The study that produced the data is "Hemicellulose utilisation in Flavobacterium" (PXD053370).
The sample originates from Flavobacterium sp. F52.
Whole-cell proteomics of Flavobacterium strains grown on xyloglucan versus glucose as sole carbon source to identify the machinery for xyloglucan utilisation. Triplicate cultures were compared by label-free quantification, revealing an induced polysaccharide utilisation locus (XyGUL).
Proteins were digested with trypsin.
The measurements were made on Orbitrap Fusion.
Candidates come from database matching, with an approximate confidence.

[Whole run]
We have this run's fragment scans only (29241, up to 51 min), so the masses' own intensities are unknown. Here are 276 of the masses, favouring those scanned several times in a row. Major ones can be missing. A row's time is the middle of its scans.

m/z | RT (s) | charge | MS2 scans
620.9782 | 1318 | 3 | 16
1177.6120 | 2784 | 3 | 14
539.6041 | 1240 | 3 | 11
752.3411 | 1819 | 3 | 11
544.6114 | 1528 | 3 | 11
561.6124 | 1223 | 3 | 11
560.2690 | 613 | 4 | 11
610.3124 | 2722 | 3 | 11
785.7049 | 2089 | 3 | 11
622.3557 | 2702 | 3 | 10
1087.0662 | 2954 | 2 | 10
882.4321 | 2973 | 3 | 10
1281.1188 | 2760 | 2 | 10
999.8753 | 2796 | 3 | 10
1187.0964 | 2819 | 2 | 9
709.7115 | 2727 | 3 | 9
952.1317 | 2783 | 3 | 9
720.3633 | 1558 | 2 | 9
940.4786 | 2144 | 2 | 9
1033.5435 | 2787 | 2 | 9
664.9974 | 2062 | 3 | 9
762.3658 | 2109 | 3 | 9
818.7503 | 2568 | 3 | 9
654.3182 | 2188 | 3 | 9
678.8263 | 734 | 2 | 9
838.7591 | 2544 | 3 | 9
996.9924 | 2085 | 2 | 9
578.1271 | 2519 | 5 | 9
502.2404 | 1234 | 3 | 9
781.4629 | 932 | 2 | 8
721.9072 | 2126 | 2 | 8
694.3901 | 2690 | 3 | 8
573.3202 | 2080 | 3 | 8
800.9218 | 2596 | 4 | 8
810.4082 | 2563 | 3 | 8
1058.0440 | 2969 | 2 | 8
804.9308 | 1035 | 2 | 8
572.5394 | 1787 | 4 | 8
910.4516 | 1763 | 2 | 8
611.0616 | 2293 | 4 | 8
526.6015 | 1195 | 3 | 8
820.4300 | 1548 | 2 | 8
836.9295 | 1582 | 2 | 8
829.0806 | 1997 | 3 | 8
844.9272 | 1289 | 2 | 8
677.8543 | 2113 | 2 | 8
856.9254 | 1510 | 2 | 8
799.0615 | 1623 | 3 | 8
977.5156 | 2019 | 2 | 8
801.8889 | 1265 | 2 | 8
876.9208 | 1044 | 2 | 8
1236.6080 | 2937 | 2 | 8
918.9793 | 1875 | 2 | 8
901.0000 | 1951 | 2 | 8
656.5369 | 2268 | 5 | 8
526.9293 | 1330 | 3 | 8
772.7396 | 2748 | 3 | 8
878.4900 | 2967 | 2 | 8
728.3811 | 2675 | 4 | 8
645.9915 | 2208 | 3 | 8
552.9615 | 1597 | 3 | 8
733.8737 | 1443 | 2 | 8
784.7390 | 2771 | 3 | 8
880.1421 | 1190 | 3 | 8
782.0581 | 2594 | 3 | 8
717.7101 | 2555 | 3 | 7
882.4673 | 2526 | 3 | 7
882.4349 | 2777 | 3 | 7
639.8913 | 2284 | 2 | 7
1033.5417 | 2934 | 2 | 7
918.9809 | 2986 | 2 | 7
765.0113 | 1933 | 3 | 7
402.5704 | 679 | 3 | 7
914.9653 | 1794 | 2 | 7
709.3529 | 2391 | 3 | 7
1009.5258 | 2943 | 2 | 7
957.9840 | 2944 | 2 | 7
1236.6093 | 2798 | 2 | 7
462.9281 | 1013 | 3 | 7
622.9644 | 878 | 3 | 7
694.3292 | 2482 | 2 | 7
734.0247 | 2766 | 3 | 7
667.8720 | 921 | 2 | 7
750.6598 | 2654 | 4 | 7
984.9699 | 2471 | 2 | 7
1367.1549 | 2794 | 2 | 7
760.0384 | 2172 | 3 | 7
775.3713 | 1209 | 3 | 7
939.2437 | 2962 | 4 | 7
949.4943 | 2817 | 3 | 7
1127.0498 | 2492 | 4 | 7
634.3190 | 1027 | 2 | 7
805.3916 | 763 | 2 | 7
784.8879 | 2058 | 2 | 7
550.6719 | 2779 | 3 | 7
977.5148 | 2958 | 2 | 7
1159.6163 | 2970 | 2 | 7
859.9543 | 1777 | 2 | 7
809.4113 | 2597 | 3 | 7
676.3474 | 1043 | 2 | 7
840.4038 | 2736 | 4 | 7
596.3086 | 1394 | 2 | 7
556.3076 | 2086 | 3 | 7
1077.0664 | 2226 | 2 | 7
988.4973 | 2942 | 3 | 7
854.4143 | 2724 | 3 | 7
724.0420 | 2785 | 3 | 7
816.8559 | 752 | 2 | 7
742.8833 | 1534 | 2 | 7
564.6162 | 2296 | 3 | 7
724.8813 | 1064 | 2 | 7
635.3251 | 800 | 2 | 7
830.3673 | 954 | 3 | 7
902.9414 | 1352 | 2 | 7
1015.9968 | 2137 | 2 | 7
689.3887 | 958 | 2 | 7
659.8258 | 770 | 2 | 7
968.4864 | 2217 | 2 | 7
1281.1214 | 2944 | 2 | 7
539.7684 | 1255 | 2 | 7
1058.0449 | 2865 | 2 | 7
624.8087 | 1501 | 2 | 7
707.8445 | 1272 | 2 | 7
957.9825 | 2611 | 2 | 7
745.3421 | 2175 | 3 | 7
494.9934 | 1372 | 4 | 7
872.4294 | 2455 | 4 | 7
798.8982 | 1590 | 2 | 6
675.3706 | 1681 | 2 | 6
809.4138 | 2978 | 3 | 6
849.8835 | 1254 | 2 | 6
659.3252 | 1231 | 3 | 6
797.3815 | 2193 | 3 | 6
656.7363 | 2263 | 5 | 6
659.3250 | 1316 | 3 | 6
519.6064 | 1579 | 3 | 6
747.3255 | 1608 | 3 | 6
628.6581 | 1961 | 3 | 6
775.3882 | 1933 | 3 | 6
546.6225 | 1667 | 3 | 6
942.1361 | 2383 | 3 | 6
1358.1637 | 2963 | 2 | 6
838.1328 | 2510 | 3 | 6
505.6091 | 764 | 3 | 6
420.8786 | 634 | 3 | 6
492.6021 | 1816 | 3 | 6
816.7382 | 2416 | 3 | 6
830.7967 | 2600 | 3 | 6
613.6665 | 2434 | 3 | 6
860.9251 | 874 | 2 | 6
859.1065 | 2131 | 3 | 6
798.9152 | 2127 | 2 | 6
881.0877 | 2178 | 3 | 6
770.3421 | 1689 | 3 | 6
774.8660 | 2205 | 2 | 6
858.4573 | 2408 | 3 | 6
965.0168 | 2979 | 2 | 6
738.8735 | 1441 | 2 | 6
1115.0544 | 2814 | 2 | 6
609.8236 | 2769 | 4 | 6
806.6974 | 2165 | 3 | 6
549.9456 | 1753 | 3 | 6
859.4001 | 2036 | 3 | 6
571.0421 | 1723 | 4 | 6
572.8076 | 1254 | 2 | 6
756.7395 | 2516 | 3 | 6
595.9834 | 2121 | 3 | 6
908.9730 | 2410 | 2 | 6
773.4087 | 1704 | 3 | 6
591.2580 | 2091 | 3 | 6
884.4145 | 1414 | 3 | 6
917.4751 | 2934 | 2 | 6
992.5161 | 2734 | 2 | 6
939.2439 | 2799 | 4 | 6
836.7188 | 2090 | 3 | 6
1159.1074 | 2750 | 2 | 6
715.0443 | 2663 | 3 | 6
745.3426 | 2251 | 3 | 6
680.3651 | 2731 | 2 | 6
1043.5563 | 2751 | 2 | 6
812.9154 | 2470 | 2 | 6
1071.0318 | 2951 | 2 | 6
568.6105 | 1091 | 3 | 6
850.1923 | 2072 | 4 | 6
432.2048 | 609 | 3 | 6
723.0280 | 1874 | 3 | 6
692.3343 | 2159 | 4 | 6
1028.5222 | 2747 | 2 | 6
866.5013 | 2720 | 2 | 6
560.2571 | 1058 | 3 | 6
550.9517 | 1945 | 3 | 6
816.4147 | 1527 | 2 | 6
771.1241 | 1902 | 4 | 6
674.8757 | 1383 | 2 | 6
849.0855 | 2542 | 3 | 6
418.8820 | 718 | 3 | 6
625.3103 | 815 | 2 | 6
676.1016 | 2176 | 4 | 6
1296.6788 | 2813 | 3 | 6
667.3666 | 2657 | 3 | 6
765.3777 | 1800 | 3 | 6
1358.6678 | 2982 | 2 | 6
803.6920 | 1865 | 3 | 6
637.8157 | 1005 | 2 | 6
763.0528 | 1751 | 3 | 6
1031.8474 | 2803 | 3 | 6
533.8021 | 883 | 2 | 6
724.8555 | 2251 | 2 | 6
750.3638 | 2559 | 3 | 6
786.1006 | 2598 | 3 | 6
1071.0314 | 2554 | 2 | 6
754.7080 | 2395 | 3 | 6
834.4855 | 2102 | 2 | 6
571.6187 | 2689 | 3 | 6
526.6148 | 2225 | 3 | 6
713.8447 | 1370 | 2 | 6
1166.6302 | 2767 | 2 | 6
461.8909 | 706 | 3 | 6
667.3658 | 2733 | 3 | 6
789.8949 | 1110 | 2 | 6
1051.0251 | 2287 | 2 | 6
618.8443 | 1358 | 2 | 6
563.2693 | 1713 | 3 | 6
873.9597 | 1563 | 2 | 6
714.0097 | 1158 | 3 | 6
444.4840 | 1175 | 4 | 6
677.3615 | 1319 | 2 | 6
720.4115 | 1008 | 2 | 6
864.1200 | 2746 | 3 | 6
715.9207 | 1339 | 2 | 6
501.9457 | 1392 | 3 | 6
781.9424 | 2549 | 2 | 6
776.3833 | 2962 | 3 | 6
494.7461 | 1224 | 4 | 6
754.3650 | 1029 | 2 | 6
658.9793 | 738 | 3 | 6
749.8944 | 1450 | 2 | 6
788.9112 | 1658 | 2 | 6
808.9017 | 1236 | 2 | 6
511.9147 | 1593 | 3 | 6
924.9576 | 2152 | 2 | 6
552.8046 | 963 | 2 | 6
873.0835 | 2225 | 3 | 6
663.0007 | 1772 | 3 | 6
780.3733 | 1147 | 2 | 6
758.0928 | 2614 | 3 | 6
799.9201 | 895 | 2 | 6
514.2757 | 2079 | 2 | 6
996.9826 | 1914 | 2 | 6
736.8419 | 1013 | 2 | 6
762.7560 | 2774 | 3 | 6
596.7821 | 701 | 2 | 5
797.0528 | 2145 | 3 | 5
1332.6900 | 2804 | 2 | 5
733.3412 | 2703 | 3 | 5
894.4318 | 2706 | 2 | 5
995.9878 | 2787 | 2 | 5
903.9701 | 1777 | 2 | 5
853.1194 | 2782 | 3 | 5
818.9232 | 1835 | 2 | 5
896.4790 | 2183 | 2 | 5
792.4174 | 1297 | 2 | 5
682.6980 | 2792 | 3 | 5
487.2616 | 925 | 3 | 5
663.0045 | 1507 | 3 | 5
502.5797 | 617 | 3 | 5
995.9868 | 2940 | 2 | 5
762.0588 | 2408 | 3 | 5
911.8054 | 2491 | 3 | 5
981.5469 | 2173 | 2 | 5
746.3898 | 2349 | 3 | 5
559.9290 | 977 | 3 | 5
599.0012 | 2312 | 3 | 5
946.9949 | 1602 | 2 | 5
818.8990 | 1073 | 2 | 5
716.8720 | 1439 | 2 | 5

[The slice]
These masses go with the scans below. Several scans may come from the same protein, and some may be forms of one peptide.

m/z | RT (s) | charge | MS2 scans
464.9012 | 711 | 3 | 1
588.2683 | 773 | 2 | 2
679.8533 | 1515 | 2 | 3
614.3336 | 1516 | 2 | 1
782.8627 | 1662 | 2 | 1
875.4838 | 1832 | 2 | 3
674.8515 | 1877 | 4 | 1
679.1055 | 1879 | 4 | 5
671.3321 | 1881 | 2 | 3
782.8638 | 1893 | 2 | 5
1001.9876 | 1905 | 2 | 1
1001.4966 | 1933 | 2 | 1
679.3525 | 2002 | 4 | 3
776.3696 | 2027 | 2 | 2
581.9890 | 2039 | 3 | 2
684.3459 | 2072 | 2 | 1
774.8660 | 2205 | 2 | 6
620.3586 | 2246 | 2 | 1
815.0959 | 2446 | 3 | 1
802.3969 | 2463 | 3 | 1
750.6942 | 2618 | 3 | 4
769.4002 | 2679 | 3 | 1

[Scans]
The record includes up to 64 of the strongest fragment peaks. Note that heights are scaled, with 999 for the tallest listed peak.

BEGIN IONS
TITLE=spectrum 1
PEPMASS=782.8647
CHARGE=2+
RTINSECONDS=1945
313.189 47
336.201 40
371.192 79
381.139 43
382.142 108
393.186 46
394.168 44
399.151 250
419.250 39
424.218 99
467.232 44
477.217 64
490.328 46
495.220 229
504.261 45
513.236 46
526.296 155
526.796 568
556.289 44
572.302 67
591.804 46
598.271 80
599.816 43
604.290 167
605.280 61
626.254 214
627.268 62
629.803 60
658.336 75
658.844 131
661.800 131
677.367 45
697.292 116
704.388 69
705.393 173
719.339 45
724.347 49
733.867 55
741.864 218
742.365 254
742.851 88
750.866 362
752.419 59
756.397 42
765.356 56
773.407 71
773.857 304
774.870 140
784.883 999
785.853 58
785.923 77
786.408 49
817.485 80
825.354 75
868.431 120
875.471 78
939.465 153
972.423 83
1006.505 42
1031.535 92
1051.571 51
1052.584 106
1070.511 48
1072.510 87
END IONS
Fragment annotation: 868.431: y7, 939.465: y8 +A, 1070.511: y9 +M, 604.290: y10 2+ +H, 661.800: y11 2+ +D, 495.220: b4, 626.254: b5 +M, 697.292: b6 +A, 825.354: b7 +Q, 972.423: b8 +F, 875.471: y8-CH4SO, 1006.505: y9-CH4SO, 629.803: y11-CH4SO 2+, 750.866: precursor-CH4SO 2+, 773.857: precursor-H2O 2+
Proposed sequence: ELDHMAQFLAM[Oxidation]SR, secure
Protein: Xylose isomerase (xylA, A0A444VT62, Flavobacterium anhuiense)

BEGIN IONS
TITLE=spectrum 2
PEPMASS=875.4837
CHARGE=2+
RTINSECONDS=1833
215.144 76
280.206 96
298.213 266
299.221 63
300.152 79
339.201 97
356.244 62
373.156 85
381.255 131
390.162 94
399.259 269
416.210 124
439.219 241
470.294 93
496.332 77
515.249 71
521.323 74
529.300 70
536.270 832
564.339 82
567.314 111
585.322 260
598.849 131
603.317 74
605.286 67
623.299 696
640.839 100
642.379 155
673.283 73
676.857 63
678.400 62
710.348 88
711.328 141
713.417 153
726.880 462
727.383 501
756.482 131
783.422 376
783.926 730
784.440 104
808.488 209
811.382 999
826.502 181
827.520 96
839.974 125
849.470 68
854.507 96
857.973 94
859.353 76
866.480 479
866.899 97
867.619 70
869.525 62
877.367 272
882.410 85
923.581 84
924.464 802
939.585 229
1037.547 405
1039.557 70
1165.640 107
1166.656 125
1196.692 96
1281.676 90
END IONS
Fragment annotation: 439.219: y3 +YEK, 536.270: y4 +P, 623.299: y5 +S, 811.382: y7 +TS, 924.464: y8 +I, 1037.547: y9 +I, 1165.640: y10 +K, 640.839: y11 2+ +D, 726.880: y13 2+ +TA, 783.422: y14 2+ +L, 839.974: y15 2+ +L, 298.213: b3 +ALL, 399.259: b4 +T, 470.294: b5 +A, 585.322: b6 +D, 713.417: b7 +K, 826.502: b8 +I, 939.585: b9 +I, 564.339: b11 2+ +TS, 605.286: y5-H2O, 280.206: b3-H2O, 567.314: b6-H2O, 808.488: b8-H2O, 1196.692: b12-H2O, 598.849: b12-H2O 2+, 866.480: precursor-H2O 2+, 390.162: int PYE, 416.210: int TADK, 727.383: y13 2+ isotope
Proposed sequence: ALLTADKIITSSPYEK, secure
Protein: Xylose isomerase (xylA, A0A444VT62, Flavobacterium anhuiense)

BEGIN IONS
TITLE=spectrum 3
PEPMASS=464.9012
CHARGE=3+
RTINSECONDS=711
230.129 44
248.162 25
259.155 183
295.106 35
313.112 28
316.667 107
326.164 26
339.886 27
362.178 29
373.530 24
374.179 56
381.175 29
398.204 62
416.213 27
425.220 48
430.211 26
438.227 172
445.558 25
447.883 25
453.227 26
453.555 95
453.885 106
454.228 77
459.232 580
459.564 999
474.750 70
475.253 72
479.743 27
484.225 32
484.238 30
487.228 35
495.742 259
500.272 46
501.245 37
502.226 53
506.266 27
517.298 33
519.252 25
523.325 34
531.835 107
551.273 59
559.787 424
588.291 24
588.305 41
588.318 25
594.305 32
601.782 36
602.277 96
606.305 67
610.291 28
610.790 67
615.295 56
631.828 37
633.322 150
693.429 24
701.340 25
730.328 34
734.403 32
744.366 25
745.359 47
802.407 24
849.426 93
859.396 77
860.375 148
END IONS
Fragment annotation: -
Proposed sequence: none found

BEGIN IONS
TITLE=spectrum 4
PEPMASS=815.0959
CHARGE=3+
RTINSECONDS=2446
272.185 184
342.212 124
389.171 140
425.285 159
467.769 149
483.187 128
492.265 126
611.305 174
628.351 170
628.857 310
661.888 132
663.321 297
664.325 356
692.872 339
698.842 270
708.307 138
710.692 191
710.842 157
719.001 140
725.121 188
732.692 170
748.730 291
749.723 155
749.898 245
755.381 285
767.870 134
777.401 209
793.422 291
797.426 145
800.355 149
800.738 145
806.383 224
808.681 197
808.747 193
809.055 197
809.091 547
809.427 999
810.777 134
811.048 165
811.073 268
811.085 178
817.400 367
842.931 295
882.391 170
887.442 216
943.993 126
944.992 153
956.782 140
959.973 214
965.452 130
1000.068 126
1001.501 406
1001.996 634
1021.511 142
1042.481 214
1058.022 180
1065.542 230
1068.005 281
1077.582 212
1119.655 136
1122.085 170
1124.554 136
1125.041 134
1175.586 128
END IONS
Fragment annotation: 663.321: y12 2+, 698.842: y13 2+ +A, 755.381: y14 2+ +I, 887.442: y16 2+ +YT, 943.993: y17 2+ +L, 1001.501: y18 2+ +D, 1065.542: y19 2+ +K, 1122.085: y20 2+ +L, 777.401: y21 3+ +S, 467.769: b8 2+, 628.351: b11 2+ +IAH, 692.872: b12 2+ +E, 749.898: b13 2+ +N, 842.931: b15 2+ +GE, 809.091: precursor-H2O 3+, 809.427: precursor-NH3 3+, 1001.996: y18 2+ isotope
Proposed sequence: LSLKDLYTIAHENGELNLQSGK, secure
Protein: Xylose isomerase (xylA, A0A444VT62, Flavobacterium anhuiense)

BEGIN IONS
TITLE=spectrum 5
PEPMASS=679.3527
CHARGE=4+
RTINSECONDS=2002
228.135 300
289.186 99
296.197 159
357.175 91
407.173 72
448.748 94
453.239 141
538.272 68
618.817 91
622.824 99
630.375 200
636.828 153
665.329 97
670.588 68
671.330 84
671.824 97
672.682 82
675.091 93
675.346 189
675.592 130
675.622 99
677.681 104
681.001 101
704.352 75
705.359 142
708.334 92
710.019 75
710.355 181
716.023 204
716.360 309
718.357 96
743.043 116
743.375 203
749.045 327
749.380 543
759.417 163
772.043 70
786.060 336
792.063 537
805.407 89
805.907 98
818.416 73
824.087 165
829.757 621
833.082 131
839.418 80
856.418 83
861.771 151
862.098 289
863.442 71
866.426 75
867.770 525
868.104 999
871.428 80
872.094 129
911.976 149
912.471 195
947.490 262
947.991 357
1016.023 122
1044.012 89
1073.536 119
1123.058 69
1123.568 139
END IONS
Fragment annotation: 289.186: y3 +AAK, 630.375: y6 +LEV, 759.417: y7 +E, 448.748: y8 2+ +H, 636.828: y11 2+ +TFQ, 705.359: y12 2+ +H, 911.976: y16 2+, 947.490: y17 2+ +A, 1016.023: y18 2+ +H, 677.681: y18 3+, 1073.536: y19 2+ +N[Deamidated], 716.023: y19 3+, 1123.058: y20 2+ +V, 749.045: y20 3+, 792.063: y21 3+ +E, 829.757: y22 3+ +I, 867.770: y23 3+ +N, 228.135: b2 +IN, 833.082: b22 3+, 453.239: b4-NH3, 675.091: precursor-NH3 4+, 357.175: int NIE, 675.346: precursor-NH3 4+ isotope, 675.592: precursor-NH3 4+ 2nd isotope, 716.360: y19 3+ isotope, 749.380: y20 3+ isotope, 868.104: y23 3+ isotope, 912.471: y16 2+ isotope, 947.991: y17 2+ isotope, 1123.568: y20 2+ isotope
Proposed sequence: INIEVN[Deamidated]HATLAQHTFQHELEVAAK, favoured or INIEVNHATLAQHTFQHELEVAAK with an M+1 precursor, outside chance
A deamidated peptide is hard to tell from a heavier isotope of the unmodified one.
Protein: Xylose isomerase (xylA, A0A444VT62, Flavobacterium anhuiense)

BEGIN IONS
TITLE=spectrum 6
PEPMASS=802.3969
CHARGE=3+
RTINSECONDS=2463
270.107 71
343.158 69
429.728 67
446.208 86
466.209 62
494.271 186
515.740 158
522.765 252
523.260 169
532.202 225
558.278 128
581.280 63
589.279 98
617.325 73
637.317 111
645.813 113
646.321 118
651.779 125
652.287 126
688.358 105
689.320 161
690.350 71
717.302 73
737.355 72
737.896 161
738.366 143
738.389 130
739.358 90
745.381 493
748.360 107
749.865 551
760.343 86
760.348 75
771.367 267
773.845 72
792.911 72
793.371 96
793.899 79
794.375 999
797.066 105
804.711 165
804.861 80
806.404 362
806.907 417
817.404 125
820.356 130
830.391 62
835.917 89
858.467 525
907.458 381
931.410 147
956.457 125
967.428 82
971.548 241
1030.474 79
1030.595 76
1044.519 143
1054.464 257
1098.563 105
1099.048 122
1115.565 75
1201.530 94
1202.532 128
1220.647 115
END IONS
Fragment annotation: 494.271: y4, 737.355: y7 +GAD, 794.375: y8 +G, 907.458: y9 +I, 1044.519: y10 +H, 522.765: y10 2+, 1115.565: y11 +A, 558.278: y11 2+, 688.358: y13 2+ +FL, 737.896: y14 2+ +V, 931.410: b8, 466.209: b8 2+, 1030.474: b9 +V, 515.740: b9 2+, 589.279: b10 2+ +F, 645.813: b11 2+ +L, 749.865: b13 2+ +AH, 806.404: b14 2+ +I, 956.457: b18 2+, 806.907: b14 2+ isotope
Proposed sequence: RNSTDLEDVFLAHIGGADTFAR, probable
Protein: Xylose isomerase (xylA, A0A444VT62, Flavobacterium anhuiense)
Probably mixed in: MKDAPEVPGDFDMILQNAEGVK (3+), giving 446.208: b4, 617.325: y6, 745.381: y7, 771.367: b7, 858.467: y8, 971.548: y9

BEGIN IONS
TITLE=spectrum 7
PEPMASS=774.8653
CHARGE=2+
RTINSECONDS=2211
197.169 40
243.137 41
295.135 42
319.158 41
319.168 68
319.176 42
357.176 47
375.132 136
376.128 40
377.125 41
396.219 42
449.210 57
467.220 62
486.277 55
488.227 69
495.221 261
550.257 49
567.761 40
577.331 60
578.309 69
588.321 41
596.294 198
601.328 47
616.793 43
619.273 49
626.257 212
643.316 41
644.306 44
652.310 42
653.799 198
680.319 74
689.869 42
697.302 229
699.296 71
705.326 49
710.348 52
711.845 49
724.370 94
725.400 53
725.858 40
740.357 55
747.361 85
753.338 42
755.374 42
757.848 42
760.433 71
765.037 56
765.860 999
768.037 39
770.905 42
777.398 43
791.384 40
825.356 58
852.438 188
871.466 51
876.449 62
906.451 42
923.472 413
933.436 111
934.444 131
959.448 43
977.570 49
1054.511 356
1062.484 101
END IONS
Compared with scan 1, the neutral mass is about 16.00 Da lighter. The peaks in common include scan 1's b4, b5, b6 and b7. Moved by the same mass, divided by the ion's charge: that scan's y7 to 852.438, y8 to 923.472, y9 to 1054.511, y10 2+ to 596.294, y11 2+ to 653.799.
Fragment annotation: 724.370: y6, 852.438: y7 +Q, 923.472: y8 +A, 1054.511: y9 +M, 596.294: y10 2+ +H, 653.799: y11 2+ +D, 710.348: y12 2+ +L, 243.137: b2 +EL, 495.221: b4 +DH, 626.257: b5 +M, 697.302: b6 +A, 825.356: b7 +Q, 644.306: b11 2+, 906.451: y8-NH3, 765.860: precursor-H2O 2+
Proposed sequence: ELDHMAQFLAMSR, secure
Protein: Xylose isomerase (xylA, A0A444VT62, Flavobacterium anhuiense)

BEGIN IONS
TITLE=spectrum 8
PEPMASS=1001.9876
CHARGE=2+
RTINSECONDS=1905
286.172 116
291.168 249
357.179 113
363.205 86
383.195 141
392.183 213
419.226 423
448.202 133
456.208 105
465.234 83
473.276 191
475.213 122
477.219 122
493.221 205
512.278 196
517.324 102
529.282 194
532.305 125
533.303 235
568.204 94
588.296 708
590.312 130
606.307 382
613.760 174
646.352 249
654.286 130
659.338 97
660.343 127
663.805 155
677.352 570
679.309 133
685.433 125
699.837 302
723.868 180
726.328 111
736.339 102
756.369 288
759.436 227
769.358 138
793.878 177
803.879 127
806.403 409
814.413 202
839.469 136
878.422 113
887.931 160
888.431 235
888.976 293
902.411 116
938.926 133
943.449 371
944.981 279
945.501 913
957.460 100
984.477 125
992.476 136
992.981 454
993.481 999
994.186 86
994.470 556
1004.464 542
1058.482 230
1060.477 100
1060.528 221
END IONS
Fragment annotation: 291.168: y3 +SGK, 419.226: y4 +Q, 532.305: y5 +L, 646.352: y6 +N, 759.436: y7 +L, 945.501: y9 +GE, 1060.528: y10 +N[Deamidated], 806.403: y15 2+, 887.931: y16 2+ +Y, 392.183: b3 +DLY, 493.221: b4 +T, 606.307: b5 +I, 677.352: b6 +A, 814.413: b7 +H, 943.449: b8 +E, 1058.482: b9 +N[Deamidated], 679.309: b12 2+ +GEL, 736.339: b13 2+ +N, 475.213: b4-H2O, 588.296: b5-H2O, 659.338: b6-H2O, 613.760: b11-H2O 2+, 465.234: a4, 992.981: precursor-H2O 2+, 993.481: precursor-NH3 2+, 357.179: int ELN, 888.431: y16 2+ isotope
Proposed sequence: DLYTIAHEN[Deamidated]GELNLQSGK, secure
Protein: Xylose isomerase (xylA, A0A444VT62, Flavobacterium anhuiense)

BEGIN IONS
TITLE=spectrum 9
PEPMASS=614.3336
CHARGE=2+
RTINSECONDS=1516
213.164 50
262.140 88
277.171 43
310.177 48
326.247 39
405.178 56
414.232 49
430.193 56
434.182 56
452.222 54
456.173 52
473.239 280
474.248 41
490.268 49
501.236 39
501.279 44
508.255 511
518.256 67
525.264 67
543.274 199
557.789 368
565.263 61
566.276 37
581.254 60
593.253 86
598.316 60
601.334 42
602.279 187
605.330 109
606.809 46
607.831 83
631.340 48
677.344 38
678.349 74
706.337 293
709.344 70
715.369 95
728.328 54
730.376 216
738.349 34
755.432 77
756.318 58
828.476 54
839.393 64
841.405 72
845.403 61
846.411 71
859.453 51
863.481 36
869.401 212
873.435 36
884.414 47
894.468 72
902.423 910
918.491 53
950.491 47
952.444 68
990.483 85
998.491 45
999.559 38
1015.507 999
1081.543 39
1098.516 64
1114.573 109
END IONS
Fragment annotation: 310.177: y2 +YK, 473.239: y3 +Y, 602.279: y4 +E, 730.376: y5 +K, 845.403: y6 +D, 902.423: y7 +G, 1015.507: y8 +L, 508.255: y8 2+, 1114.573: y9 +V, 557.789: y9 2+, 213.164: b2 +IV, 326.247: b3 +L, 755.432: b7, 918.491: b8 +Y, 1081.543: b9 +Y, 884.414: y7-H2O, 998.491: y8-NH3, 605.330: precursor-H2O 2+, 414.232: int LGDK, 430.193: int GDKE, 456.173: int EYY
Proposed sequence: IVLGDKEYYK, secure
Protein: Xylose isomerase (xylA, A0A444VT62, Flavobacterium anhuiense)

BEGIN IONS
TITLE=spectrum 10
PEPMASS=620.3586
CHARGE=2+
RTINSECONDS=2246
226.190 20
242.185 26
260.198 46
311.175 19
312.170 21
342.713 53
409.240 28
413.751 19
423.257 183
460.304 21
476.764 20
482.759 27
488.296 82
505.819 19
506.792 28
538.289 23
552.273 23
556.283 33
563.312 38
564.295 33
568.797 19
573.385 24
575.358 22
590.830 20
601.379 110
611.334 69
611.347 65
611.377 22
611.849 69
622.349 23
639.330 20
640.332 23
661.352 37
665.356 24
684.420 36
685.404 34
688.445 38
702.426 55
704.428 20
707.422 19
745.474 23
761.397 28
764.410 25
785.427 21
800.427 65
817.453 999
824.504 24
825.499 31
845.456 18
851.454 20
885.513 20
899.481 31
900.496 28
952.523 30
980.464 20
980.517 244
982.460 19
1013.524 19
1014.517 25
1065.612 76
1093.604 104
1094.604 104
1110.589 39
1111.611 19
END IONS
Fragment annotation: 260.198: y2 +LK, 423.257: y3 +Y, 538.289: y4 +D, 639.330: y5 +T, 899.481: y7 +FI, 488.296: b4, 601.379: b5 +I, 702.426: b6 +T, 817.453: b7 +D, 980.517: b8 +Y, 1093.604: b9 +L, 242.185: y2-H2O, 476.764: y8-H2O 2+, 684.420: b6-H2O, 685.404: b6-NH3, 342.713: b6-H2O 2+, 800.427: b7-NH3, 460.304: a4, 573.385: a5, 952.523: a8, 611.347: precursor-H2O 2+, 611.849: precursor-NH3 2+, 1094.604: b9 isotope
Proposed sequence: RLAFITDYLK, secure
Protein: Xylose isomerase (xylA, A0A444VT62, Flavobacterium anhuiense)

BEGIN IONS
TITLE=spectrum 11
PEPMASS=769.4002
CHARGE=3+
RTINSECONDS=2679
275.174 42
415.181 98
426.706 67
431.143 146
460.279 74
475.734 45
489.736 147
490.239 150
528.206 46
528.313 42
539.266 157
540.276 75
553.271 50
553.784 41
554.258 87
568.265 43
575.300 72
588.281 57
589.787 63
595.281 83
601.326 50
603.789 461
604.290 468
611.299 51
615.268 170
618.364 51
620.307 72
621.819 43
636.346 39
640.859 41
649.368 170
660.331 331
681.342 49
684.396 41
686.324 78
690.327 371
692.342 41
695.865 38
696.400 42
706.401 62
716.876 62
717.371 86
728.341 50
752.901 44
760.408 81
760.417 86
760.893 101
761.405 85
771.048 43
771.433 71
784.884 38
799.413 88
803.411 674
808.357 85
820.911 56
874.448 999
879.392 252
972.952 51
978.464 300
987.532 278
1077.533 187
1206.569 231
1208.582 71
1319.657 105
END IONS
Fragment annotation: 460.279: y4, 575.300: y5 +D, 690.327: y6 +D, 803.411: y7 +L, 874.448: y8 +A, 987.532: y9 +I, 808.357: b7, 879.392: b8 +A, 978.464: b9 +V, 489.736: b9 2+, 1077.533: b10 +V, 539.266: b10 2+, 1206.569: b11 +E, 603.789: b11 2+, 1319.657: b12 +L, 660.331: b12 2+, 716.876: b13 2+ +I, 595.281: b11-NH3 2+, 415.181: int ALDD, 490.239: b9 2+ isotope, 604.290: b11 2+ isotope, 717.371: b13 2+ isotope
Proposed sequence: DENQLHAAVVELIALDDAEIK, secure
Protein: Cysteine desulfurase activator complex subunit SufB (sufB, A0A1G5BKD4, Flavobacterium anhuiense)

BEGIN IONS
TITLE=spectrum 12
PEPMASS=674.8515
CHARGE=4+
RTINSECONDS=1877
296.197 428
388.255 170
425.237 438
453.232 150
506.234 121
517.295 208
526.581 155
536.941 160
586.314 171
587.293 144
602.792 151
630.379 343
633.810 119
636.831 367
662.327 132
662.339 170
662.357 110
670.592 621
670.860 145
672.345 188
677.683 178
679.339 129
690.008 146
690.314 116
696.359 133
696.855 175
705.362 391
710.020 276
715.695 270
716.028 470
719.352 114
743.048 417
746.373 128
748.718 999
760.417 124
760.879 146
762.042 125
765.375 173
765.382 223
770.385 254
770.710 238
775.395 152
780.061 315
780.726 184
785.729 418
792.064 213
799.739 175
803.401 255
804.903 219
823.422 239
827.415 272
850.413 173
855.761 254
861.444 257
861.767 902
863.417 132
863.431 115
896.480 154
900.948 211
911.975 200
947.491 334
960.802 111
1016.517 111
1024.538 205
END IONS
Fragment annotation: 388.255: y4, 517.295: y5 +E, 630.379: y6 +L, 896.480: y8 +HE, 1024.538: y9 +Q, 586.314: y10 2+ +F, 636.831: y11 2+ +T, 705.362: y12 2+ +H, 804.903: y14 2+ +AQ, 536.941: y14 3+, 861.444: y15 2+ +L, 911.975: y16 2+ +T, 947.491: y17 2+ +A, 677.683: y18 3+ +H, 715.695: y19 3+ +N, 748.718: y20 3+ +V, 861.767: y23 3+ +N[Ammonia-loss]IE, 453.232: b4, 803.401: b7 +VNH, 900.948: b16 2+, 770.385: b20 3+, 696.359: y12-H2O 2+, 760.879: y13-NH3 2+, 296.197: a3, 425.237: a4, 670.592: precursor-NH3 4+, 696.855: y12-H2O 2+ isotope, 716.028: y19 3+ isotope
Proposed sequence: IN[Ammonia-loss]IEVNHATLAQHTFQHELEVAAK, uncertain or INIEVN[Ammonia-loss]HATLAQHTFQHELEVAAK, outside chance
The site of the modification is ambiguous.
Protein: Xylose isomerase (xylA, A0A444VT62, Flavobacterium anhuiense), if the peptide is right

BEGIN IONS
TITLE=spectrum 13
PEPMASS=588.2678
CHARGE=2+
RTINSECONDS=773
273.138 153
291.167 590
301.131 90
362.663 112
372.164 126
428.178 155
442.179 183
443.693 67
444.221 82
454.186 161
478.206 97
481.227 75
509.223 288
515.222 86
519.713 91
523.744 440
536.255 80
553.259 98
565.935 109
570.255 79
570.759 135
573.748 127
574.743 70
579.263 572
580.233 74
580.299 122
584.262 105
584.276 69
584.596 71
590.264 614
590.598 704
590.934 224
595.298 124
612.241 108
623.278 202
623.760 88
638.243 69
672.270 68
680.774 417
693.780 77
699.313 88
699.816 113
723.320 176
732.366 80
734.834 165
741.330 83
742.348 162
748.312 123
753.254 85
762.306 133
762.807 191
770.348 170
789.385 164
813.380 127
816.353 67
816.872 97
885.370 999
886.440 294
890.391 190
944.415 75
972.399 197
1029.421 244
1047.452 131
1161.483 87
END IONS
Fragment annotation: 291.167: y3 +SGK, 553.259: y5 +FD, 890.391: y8 +YSS, 523.744: y9 2+ +R, 536.255: b4, 623.278: b5 +S, 770.348: b6 +F, 885.370: b7 +D, 972.399: b8 +S, 1029.421: b9 +G, 515.222: b9 2+, 742.348: a6, 944.415: a8, 579.263: precursor-H2O 2+
Proposed sequence: ERYSSFDSGK, secure
Protein: Xylose isomerase (xylA, A0A444VT62, Flavobacterium anhuiense)

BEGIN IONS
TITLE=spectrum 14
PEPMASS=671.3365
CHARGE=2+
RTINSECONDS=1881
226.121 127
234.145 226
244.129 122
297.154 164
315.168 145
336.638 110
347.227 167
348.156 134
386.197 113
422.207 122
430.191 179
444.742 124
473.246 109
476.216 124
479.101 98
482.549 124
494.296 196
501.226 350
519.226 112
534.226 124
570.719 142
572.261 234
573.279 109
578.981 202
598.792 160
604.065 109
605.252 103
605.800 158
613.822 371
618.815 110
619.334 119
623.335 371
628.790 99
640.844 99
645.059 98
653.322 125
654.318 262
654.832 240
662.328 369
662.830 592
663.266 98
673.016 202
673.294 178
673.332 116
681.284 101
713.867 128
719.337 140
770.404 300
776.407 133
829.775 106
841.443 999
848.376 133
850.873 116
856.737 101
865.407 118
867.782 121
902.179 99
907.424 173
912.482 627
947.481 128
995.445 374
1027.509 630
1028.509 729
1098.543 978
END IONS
Fragment annotation: 234.145: y2 +SK, 347.227: y3 +I, 494.296: y4 +F, 623.335: y5 +E, 770.404: y6 +F, 841.443: y7 +A, 912.482: y8 +A, 1027.509: y9 +D, 1098.543: y10 +A, 613.822: y11 2+ +K, 244.129: b2 +DK, 315.168: b3 +A, 430.191: b4 +D, 501.226: b5 +A, 572.261: b6 +A, 719.337: b7 +F, 848.376: b8 +E, 995.445: b9 +F, 226.121: b2-H2O, 297.154: b3-H2O, 662.328: precursor-H2O 2+, 662.830: precursor-NH3 2+, 348.156: int AFE, 1028.509: y9 isotope
Proposed sequence: DKADAAFEFISK, secure
Protein: Xylose isomerase (xylA, A0A444VT62, Flavobacterium anhuiense)

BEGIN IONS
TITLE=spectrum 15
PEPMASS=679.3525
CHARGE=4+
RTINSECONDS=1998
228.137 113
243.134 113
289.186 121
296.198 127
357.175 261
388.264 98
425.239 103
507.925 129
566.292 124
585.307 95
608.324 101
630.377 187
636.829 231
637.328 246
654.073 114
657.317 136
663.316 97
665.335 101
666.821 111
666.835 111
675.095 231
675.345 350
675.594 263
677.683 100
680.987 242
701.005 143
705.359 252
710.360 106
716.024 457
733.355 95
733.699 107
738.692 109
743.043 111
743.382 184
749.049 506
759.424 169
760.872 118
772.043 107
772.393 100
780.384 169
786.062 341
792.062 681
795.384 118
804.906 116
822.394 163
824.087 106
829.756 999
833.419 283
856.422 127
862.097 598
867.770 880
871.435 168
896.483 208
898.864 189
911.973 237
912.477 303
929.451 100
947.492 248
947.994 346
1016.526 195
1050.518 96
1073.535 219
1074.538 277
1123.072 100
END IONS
Fragment annotation: 289.186: y3 +AAK, 630.377: y6 +LEV, 759.424: y7 +E, 896.483: y8 +H, 636.829: y11 2+ +TFQ, 705.359: y12 2+ +H, 804.906: y14 2+ +AQ, 911.973: y16 2+ +TL, 608.324: y16 3+, 947.492: y17 2+ +A, 677.683: y18 3+ +H, 1073.535: y19 2+ +N[Deamidated], 716.024: y19 3+, 1123.072: y20 2+ +V, 749.049: y20 3+, 792.062: y21 3+ +E, 829.756: y22 3+ +I, 867.770: y23 3+ +N, 772.393: b14 2+, 760.872: y13-NH3 2+, 675.095: precursor-NH3 4+, 243.134: int IE, 357.175: int NIE, 637.328: y11 2+ isotope, 675.345: precursor-NH3 4+ isotope, 675.594: precursor-NH3 4+ 2nd isotope, 912.477: y16 2+ isotope, 947.994: y17 2+ isotope
Proposed sequence: INIEVN[Deamidated]HATLAQHTFQHELEVAAK, probable or IN[Deamidated]IEVNHATLAQHTFQHELEVAAK, outside chance
The site of the modification is ambiguous.
Protein: Xylose isomerase (xylA, A0A444VT62, Flavobacterium anhuiense)

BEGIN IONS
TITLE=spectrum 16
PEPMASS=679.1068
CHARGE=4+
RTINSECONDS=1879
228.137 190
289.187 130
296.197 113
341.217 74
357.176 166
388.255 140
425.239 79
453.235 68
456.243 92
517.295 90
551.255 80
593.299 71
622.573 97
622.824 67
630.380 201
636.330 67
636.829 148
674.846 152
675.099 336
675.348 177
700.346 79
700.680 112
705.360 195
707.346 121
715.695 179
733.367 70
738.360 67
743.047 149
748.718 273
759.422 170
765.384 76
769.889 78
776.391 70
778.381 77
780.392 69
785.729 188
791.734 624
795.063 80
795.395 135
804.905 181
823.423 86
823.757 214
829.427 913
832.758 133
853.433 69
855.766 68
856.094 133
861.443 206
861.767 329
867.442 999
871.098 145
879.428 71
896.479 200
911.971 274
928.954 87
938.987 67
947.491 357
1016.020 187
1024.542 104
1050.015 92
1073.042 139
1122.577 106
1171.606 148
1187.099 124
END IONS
Relative to scan 15, this peptide measures about 0.98 Da lighter. Shared peaks include scan 15's y6, y7, y8, y11 2+, y12 2+, y14 2+, y16 2+ and y17 2+. Shifted by that mass, divided by the ion's charge: that scan's y19 2+ to 1073.042, y19 3+ to 715.695, y20 2+ to 1122.577, y20 3+ to 748.718, y21 3+ to 791.734.
Fragment annotation: 289.187: y3 +AAK, 388.255: y4 +V, 517.295: y5 +E, 630.380: y6 +L, 759.422: y7 +E, 896.479: y8 +H, 1024.542: y9 +Q, 1171.606: y10 +F, 636.829: y11 2+ +T, 705.360: y12 2+ +H, 804.905: y14 2+ +AQ, 861.443: y15 2+ +L, 911.971: y16 2+ +T, 947.491: y17 2+ +A, 1016.020: y18 2+ +H, 1073.042: y19 2+ +N, 715.695: y19 3+, 1122.577: y20 2+ +V, 748.718: y20 3+, 1187.099: y21 2+ +E, 791.734: y21 3+, 829.427: y22 3+ +I, 867.442: y23 3+ +N, 341.217: b3 +INI, 832.758: b22 3+, 453.235: b4-NH3, 674.846: precursor-NH3 4+, 357.176: int NIE, 456.243: int NIEV, 675.099: precursor-NH3 4+ isotope, 675.348: precursor-NH3 4+ 2nd isotope
Proposed sequence: INIEVNHATLAQHTFQHELEVAAK, secure
Protein: Xylose isomerase (xylA, A0A444VT62, Flavobacterium anhuiense)

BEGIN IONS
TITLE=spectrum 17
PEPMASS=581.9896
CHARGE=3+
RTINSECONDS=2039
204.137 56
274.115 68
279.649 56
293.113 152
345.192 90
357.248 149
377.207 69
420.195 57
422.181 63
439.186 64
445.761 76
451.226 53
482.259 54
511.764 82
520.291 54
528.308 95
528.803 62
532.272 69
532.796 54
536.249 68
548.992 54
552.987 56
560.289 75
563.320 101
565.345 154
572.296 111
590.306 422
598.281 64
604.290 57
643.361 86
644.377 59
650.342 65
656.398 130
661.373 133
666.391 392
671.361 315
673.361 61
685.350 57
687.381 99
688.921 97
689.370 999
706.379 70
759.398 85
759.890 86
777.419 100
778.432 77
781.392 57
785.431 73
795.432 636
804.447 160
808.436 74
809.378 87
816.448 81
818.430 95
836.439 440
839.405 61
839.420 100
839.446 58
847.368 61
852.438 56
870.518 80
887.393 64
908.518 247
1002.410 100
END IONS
Fragment annotation: 357.248: y3 +PIK, 565.345: y5 +AH, 666.391: y6 +T, 795.432: y7 +E, 908.518: y8 +L, 420.195: b4, 590.306: b6 +IG, 689.370: b7 +V, 345.192: b7 2+, 836.439: b8 +F, 777.419: y7-H2O, 445.761: y8-H2O 2+, 572.296: b6-H2O, 671.361: b7-H2O, 818.430: b8-H2O, 685.350: b13-H2O 2+, 661.373: a7
Proposed sequence: HPNAIGVFLETAHPIK, secure

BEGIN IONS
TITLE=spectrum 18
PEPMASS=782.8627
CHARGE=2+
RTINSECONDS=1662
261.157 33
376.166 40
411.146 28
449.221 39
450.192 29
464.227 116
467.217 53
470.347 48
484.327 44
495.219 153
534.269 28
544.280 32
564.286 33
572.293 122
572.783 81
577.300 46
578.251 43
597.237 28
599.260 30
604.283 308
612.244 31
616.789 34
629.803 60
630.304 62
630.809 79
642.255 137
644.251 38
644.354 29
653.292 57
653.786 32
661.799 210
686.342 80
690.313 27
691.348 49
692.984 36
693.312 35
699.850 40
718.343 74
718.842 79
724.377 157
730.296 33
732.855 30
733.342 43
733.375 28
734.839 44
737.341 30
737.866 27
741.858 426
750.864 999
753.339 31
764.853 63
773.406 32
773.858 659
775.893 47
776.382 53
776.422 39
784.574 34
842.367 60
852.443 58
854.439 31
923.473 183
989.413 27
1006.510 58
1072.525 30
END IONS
Same precursor as scan 1, but 5 min earlier. A modification may sit on another residue here, which would move the fragments between the two sites. The peaks in common include that scan's b4, y10 2+ and y11 2+.
Fragment annotation: 464.227: y4, 724.377: y6 +FL, 852.443: y7 +Q, 923.473: y8 +A, 604.283: y10 2+ +HM[Oxidation], 661.799: y11 2+ +D, 718.343: y12 2+ +L, 495.219: b4, 642.255: b5 +M[Oxidation], 376.166: y3-NH3, 1006.510: y9-CH4SO, 629.803: y11-CH4SO 2+, 653.292: y11-NH3 2+, 686.342: y12-CH4SO 2+, 578.251: b5-CH4SO, 750.864: precursor-CH4SO 2+, 773.858: precursor-H2O 2+, 630.304: y11-CH4SO 2+ isotope, 630.809: y11-CH4SO 2+ 2nd isotope, 718.842: y12 2+ isotope
Proposed sequence: ELDHM[Oxidation]AQFLAMSR, secure
Protein: Xylose isomerase (xylA, A0A444VT62, Flavobacterium anhuiense)

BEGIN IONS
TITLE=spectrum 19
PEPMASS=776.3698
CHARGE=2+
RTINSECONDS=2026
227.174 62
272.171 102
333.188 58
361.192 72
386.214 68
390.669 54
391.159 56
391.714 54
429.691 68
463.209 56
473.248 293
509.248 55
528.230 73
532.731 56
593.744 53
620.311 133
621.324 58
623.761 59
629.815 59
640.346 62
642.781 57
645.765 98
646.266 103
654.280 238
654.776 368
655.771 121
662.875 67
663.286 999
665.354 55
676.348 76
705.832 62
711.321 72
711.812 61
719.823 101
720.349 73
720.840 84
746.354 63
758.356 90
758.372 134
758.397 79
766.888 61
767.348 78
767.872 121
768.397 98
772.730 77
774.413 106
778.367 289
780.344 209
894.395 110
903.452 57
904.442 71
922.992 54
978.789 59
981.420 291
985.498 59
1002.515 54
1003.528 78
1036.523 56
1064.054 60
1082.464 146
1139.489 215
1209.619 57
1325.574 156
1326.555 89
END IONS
Fragment annotation: 272.171: y2 +PR, 386.214: y3 +N, 473.248: y4 +S, 620.311: y5 +F, 780.344: y6 +C[Carbamidomethyl], 390.669: y6 2+, 894.395: y7 +N, 981.420: y8 +S, 1082.464: y9 +T, 1139.489: y10 +G, 1325.574: y11 +W, 663.286: y11 2+, 719.823: y12 2+ +L, 227.174: b2 +LL, 532.731: y9-H2O 2+, 654.280: y11-H2O 2+, 654.776: y11-NH3 2+, 711.321: y12-NH3 2+, 640.346: b6-H2O
Proposed sequence: LLWGTSNC[Carbamidomethyl]FSNPR, secure
Protein: Xylose isomerase (xylA, A0A444VT62, Flavobacterium anhuiense)

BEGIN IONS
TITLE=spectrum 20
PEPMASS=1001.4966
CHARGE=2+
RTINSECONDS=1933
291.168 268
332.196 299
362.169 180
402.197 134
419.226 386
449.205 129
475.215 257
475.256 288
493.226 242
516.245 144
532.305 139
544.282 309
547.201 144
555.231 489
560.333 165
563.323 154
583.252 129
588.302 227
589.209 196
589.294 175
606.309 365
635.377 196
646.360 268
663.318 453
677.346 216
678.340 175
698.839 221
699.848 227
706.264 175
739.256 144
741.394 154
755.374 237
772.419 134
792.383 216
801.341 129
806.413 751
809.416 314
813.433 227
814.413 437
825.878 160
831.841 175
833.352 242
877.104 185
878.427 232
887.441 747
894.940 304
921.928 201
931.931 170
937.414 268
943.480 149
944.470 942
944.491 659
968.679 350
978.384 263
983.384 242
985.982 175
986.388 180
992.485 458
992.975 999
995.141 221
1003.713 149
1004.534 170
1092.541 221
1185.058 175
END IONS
Relative to scan 8, this peptide measures about 0.98 Da lighter. Recurring here: scan 8's b4, b5, b6, b7, y3, y4, y5 and y6. Shifted by that mass, divided by the ion's charge: that scan's y16 2+ to 887.441.
Fragment annotation: 291.168: y3 +SGK, 419.226: y4 +Q, 532.305: y5 +L, 646.360: y6 +N, 663.318: y12 2+, 698.839: y13 2+ +A, 755.374: y14 2+ +I, 887.441: y16 2+ +YT, 493.226: b4, 606.309: b5 +I, 677.346: b6 +A, 814.413: b7 +H, 792.383: b14 2+, 402.197: y4-NH3, 878.427: y16-H2O 2+, 475.215: b4-H2O, 588.302: b5-H2O, 992.485: precursor-H2O 2+, 992.975: precursor-NH3 2+
Proposed sequence: DLYTIAHENGELNLQSGK, secure
Protein: Xylose isomerase (xylA, A0A444VT62, Flavobacterium anhuiense)

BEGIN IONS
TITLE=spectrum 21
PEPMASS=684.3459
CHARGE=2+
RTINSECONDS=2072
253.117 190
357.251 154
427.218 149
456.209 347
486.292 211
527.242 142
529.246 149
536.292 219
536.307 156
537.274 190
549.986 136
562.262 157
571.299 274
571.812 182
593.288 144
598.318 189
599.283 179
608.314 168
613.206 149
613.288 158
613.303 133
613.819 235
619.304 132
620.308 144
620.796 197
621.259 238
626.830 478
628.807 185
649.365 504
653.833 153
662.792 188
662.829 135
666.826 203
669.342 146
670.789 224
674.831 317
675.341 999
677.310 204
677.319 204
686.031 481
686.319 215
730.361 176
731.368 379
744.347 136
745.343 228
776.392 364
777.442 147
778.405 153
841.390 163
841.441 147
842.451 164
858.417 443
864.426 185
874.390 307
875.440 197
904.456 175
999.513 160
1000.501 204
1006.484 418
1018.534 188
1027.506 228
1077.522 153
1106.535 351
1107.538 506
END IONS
Fragment annotation: 357.251: y3 +PIK, 486.292: y4 +E, 730.361: y6 +DE, 858.417: y7 +Q, 1106.535: y9 +TF, 841.390: y7-NH3, 620.308: b5-NH3, 675.341: precursor-NH3 2+, 731.368: y6 isotope, 1107.538: y9 isotope
Proposed sequence: FLTFQDEEPIK with an M+1 precursor, favoured
Protein: DNA-binding response regulator, OmpR family, contains REC and winged-helix (WHTH) domain (ompR, A0AAC9GKC4, Flavobacterium anhuiense), if the peptide is right

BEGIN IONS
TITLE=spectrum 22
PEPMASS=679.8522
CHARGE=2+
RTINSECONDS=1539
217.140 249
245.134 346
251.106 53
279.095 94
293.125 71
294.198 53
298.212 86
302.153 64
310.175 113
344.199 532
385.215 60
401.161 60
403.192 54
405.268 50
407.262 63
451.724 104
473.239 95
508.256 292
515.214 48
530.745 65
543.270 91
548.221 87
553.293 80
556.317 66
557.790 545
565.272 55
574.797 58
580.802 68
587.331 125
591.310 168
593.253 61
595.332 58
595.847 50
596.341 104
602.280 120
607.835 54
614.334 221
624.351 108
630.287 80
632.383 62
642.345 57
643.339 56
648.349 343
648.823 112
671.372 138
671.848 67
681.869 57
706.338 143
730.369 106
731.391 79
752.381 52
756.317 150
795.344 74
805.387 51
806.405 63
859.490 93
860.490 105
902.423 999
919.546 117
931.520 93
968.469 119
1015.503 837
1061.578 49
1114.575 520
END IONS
Relative to scan 9, this peptide measures about 131.04 Da heavier. Recurring here: that scan's y3, y4, y5, y7, y8, y8 2+, y9 and y9 2+. Shifted by that mass: that scan's b2 to 344.199 (b3 here).
Fragment annotation: 310.175: y2 +YK, 473.239: y3 +Y, 602.280: y4 +E, 730.369: y5 +K, 902.423: y7 +GD, 1015.503: y8 +L, 508.256: y8 2+, 1114.575: y9 +V, 557.790: y9 2+, 614.334: y10 2+ +I, 245.134: b2 +MI, 344.199: b3 +V, 217.140: a2
Proposed sequence: MIVLGDKEYYK, secure
Protein: Xylose isomerase (xylA, A0A444VT62, Flavobacterium anhuiense)

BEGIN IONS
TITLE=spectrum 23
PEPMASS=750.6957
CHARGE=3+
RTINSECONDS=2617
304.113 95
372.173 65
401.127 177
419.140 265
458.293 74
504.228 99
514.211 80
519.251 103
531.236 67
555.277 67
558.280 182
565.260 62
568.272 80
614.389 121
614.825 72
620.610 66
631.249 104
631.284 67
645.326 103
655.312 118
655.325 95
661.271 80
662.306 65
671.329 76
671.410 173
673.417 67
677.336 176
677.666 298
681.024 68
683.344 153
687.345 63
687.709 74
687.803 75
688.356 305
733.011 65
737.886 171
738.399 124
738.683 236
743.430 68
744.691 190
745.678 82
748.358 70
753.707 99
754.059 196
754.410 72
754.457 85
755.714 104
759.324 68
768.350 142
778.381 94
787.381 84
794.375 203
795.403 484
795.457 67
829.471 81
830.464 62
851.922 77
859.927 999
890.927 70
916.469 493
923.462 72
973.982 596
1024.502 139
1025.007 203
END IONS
Relative to scan 6, the neutral mass is about 155.10 Da lighter. Recurring here: scan 6's y8, y11 2+, y13 2+ and y14 2+.
Fragment annotation: 794.375: y8, 558.280: y11 2+ +AHI, 614.825: y12 2+ +L, 688.356: y13 2+ +F, 737.886: y14 2+ +V, 795.403: y15 2+ +D, 859.927: y16 2+ +E, 916.469: y17 2+ +L, 973.982: y18 2+ +D, 1024.502: y19 2+ +T, 683.344: y19 3+, 304.113: b3 +N[Deamidated]ST, 419.140: b4 +D, 661.271: b6 +LE, 401.127: b4-H2O, 514.211: b5-H2O, 748.358: b14-H2O 2+, 744.691: precursor-H2O 3+, 1025.007: y19 2+ isotope
Proposed sequence: N[Deamidated]STDLEDVFLAHIGGADTFAR, probable
Protein: Xylose isomerase (xylA, A0A444VT62, Flavobacterium anhuiense)

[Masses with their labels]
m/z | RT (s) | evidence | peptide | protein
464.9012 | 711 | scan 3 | unassigned | -
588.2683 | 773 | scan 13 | ERYSSFDSGK | xylA
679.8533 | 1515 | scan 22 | MIVLGDKEYYK | xylA
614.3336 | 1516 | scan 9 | IVLGDKEYYK | xylA
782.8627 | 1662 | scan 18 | ELDHM[Oxidation]AQFLAMSR | xylA
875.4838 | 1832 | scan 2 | ALLTADKIITSSPYEK | xylA
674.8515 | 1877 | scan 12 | IN[Ammonia-loss]IEVNHATLAQHTFQHELEVAAK (uncertain) | xylA, if the peptide is right
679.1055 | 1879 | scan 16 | INIEVNHATLAQHTFQHELEVAAK | xylA
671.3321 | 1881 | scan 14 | DKADAAFEFISK | xylA
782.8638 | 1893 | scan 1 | ELDHMAQFLAM[Oxidation]SR | xylA
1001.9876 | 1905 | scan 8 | DLYTIAHEN[Deamidated]GELNLQSGK | xylA
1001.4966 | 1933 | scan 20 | DLYTIAHENGELNLQSGK | xylA
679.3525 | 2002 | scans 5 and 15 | INIEVN[Deamidated]HATLAQHTFQHELEVAAK (site uncertain) | xylA
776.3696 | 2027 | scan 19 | LLWGTSNC[Carbamidomethyl]FSNPR | xylA
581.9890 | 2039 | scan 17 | HPNAIGVFLETAHPIK | -
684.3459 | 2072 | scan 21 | FLTFQDEEPIK with an M+1 precursor (uncertain) | ompR, if the peptide is right
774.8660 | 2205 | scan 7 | ELDHMAQFLAMSR | xylA
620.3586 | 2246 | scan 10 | RLAFITDYLK | xylA
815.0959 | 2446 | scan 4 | LSLKDLYTIAHENGELNLQSGK | xylA
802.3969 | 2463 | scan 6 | RNSTDLEDVFLAHIGGADTFAR | xylA
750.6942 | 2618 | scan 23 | N[Deamidated]STDLEDVFLAHIGGADTFAR | xylA
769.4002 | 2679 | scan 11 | DENQLHAAVVELIALDDAEIK | sufB

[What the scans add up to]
- Scans 1, 2, 4, 5, 6, 7, 8, 9, 10, 13, 14, 15, 16, 18, 19, 20, 22 and 23: 13 peptides of Xylose isomerase (xylA, A0A444VT62, Flavobacterium anhuiense). These scans cover residues 1-11, 86-97, 123-132, 142-154, 210-222, 270-293, 349-386, 390-399 and 408-429 of its 441 residues. Scan 12 may belong here too.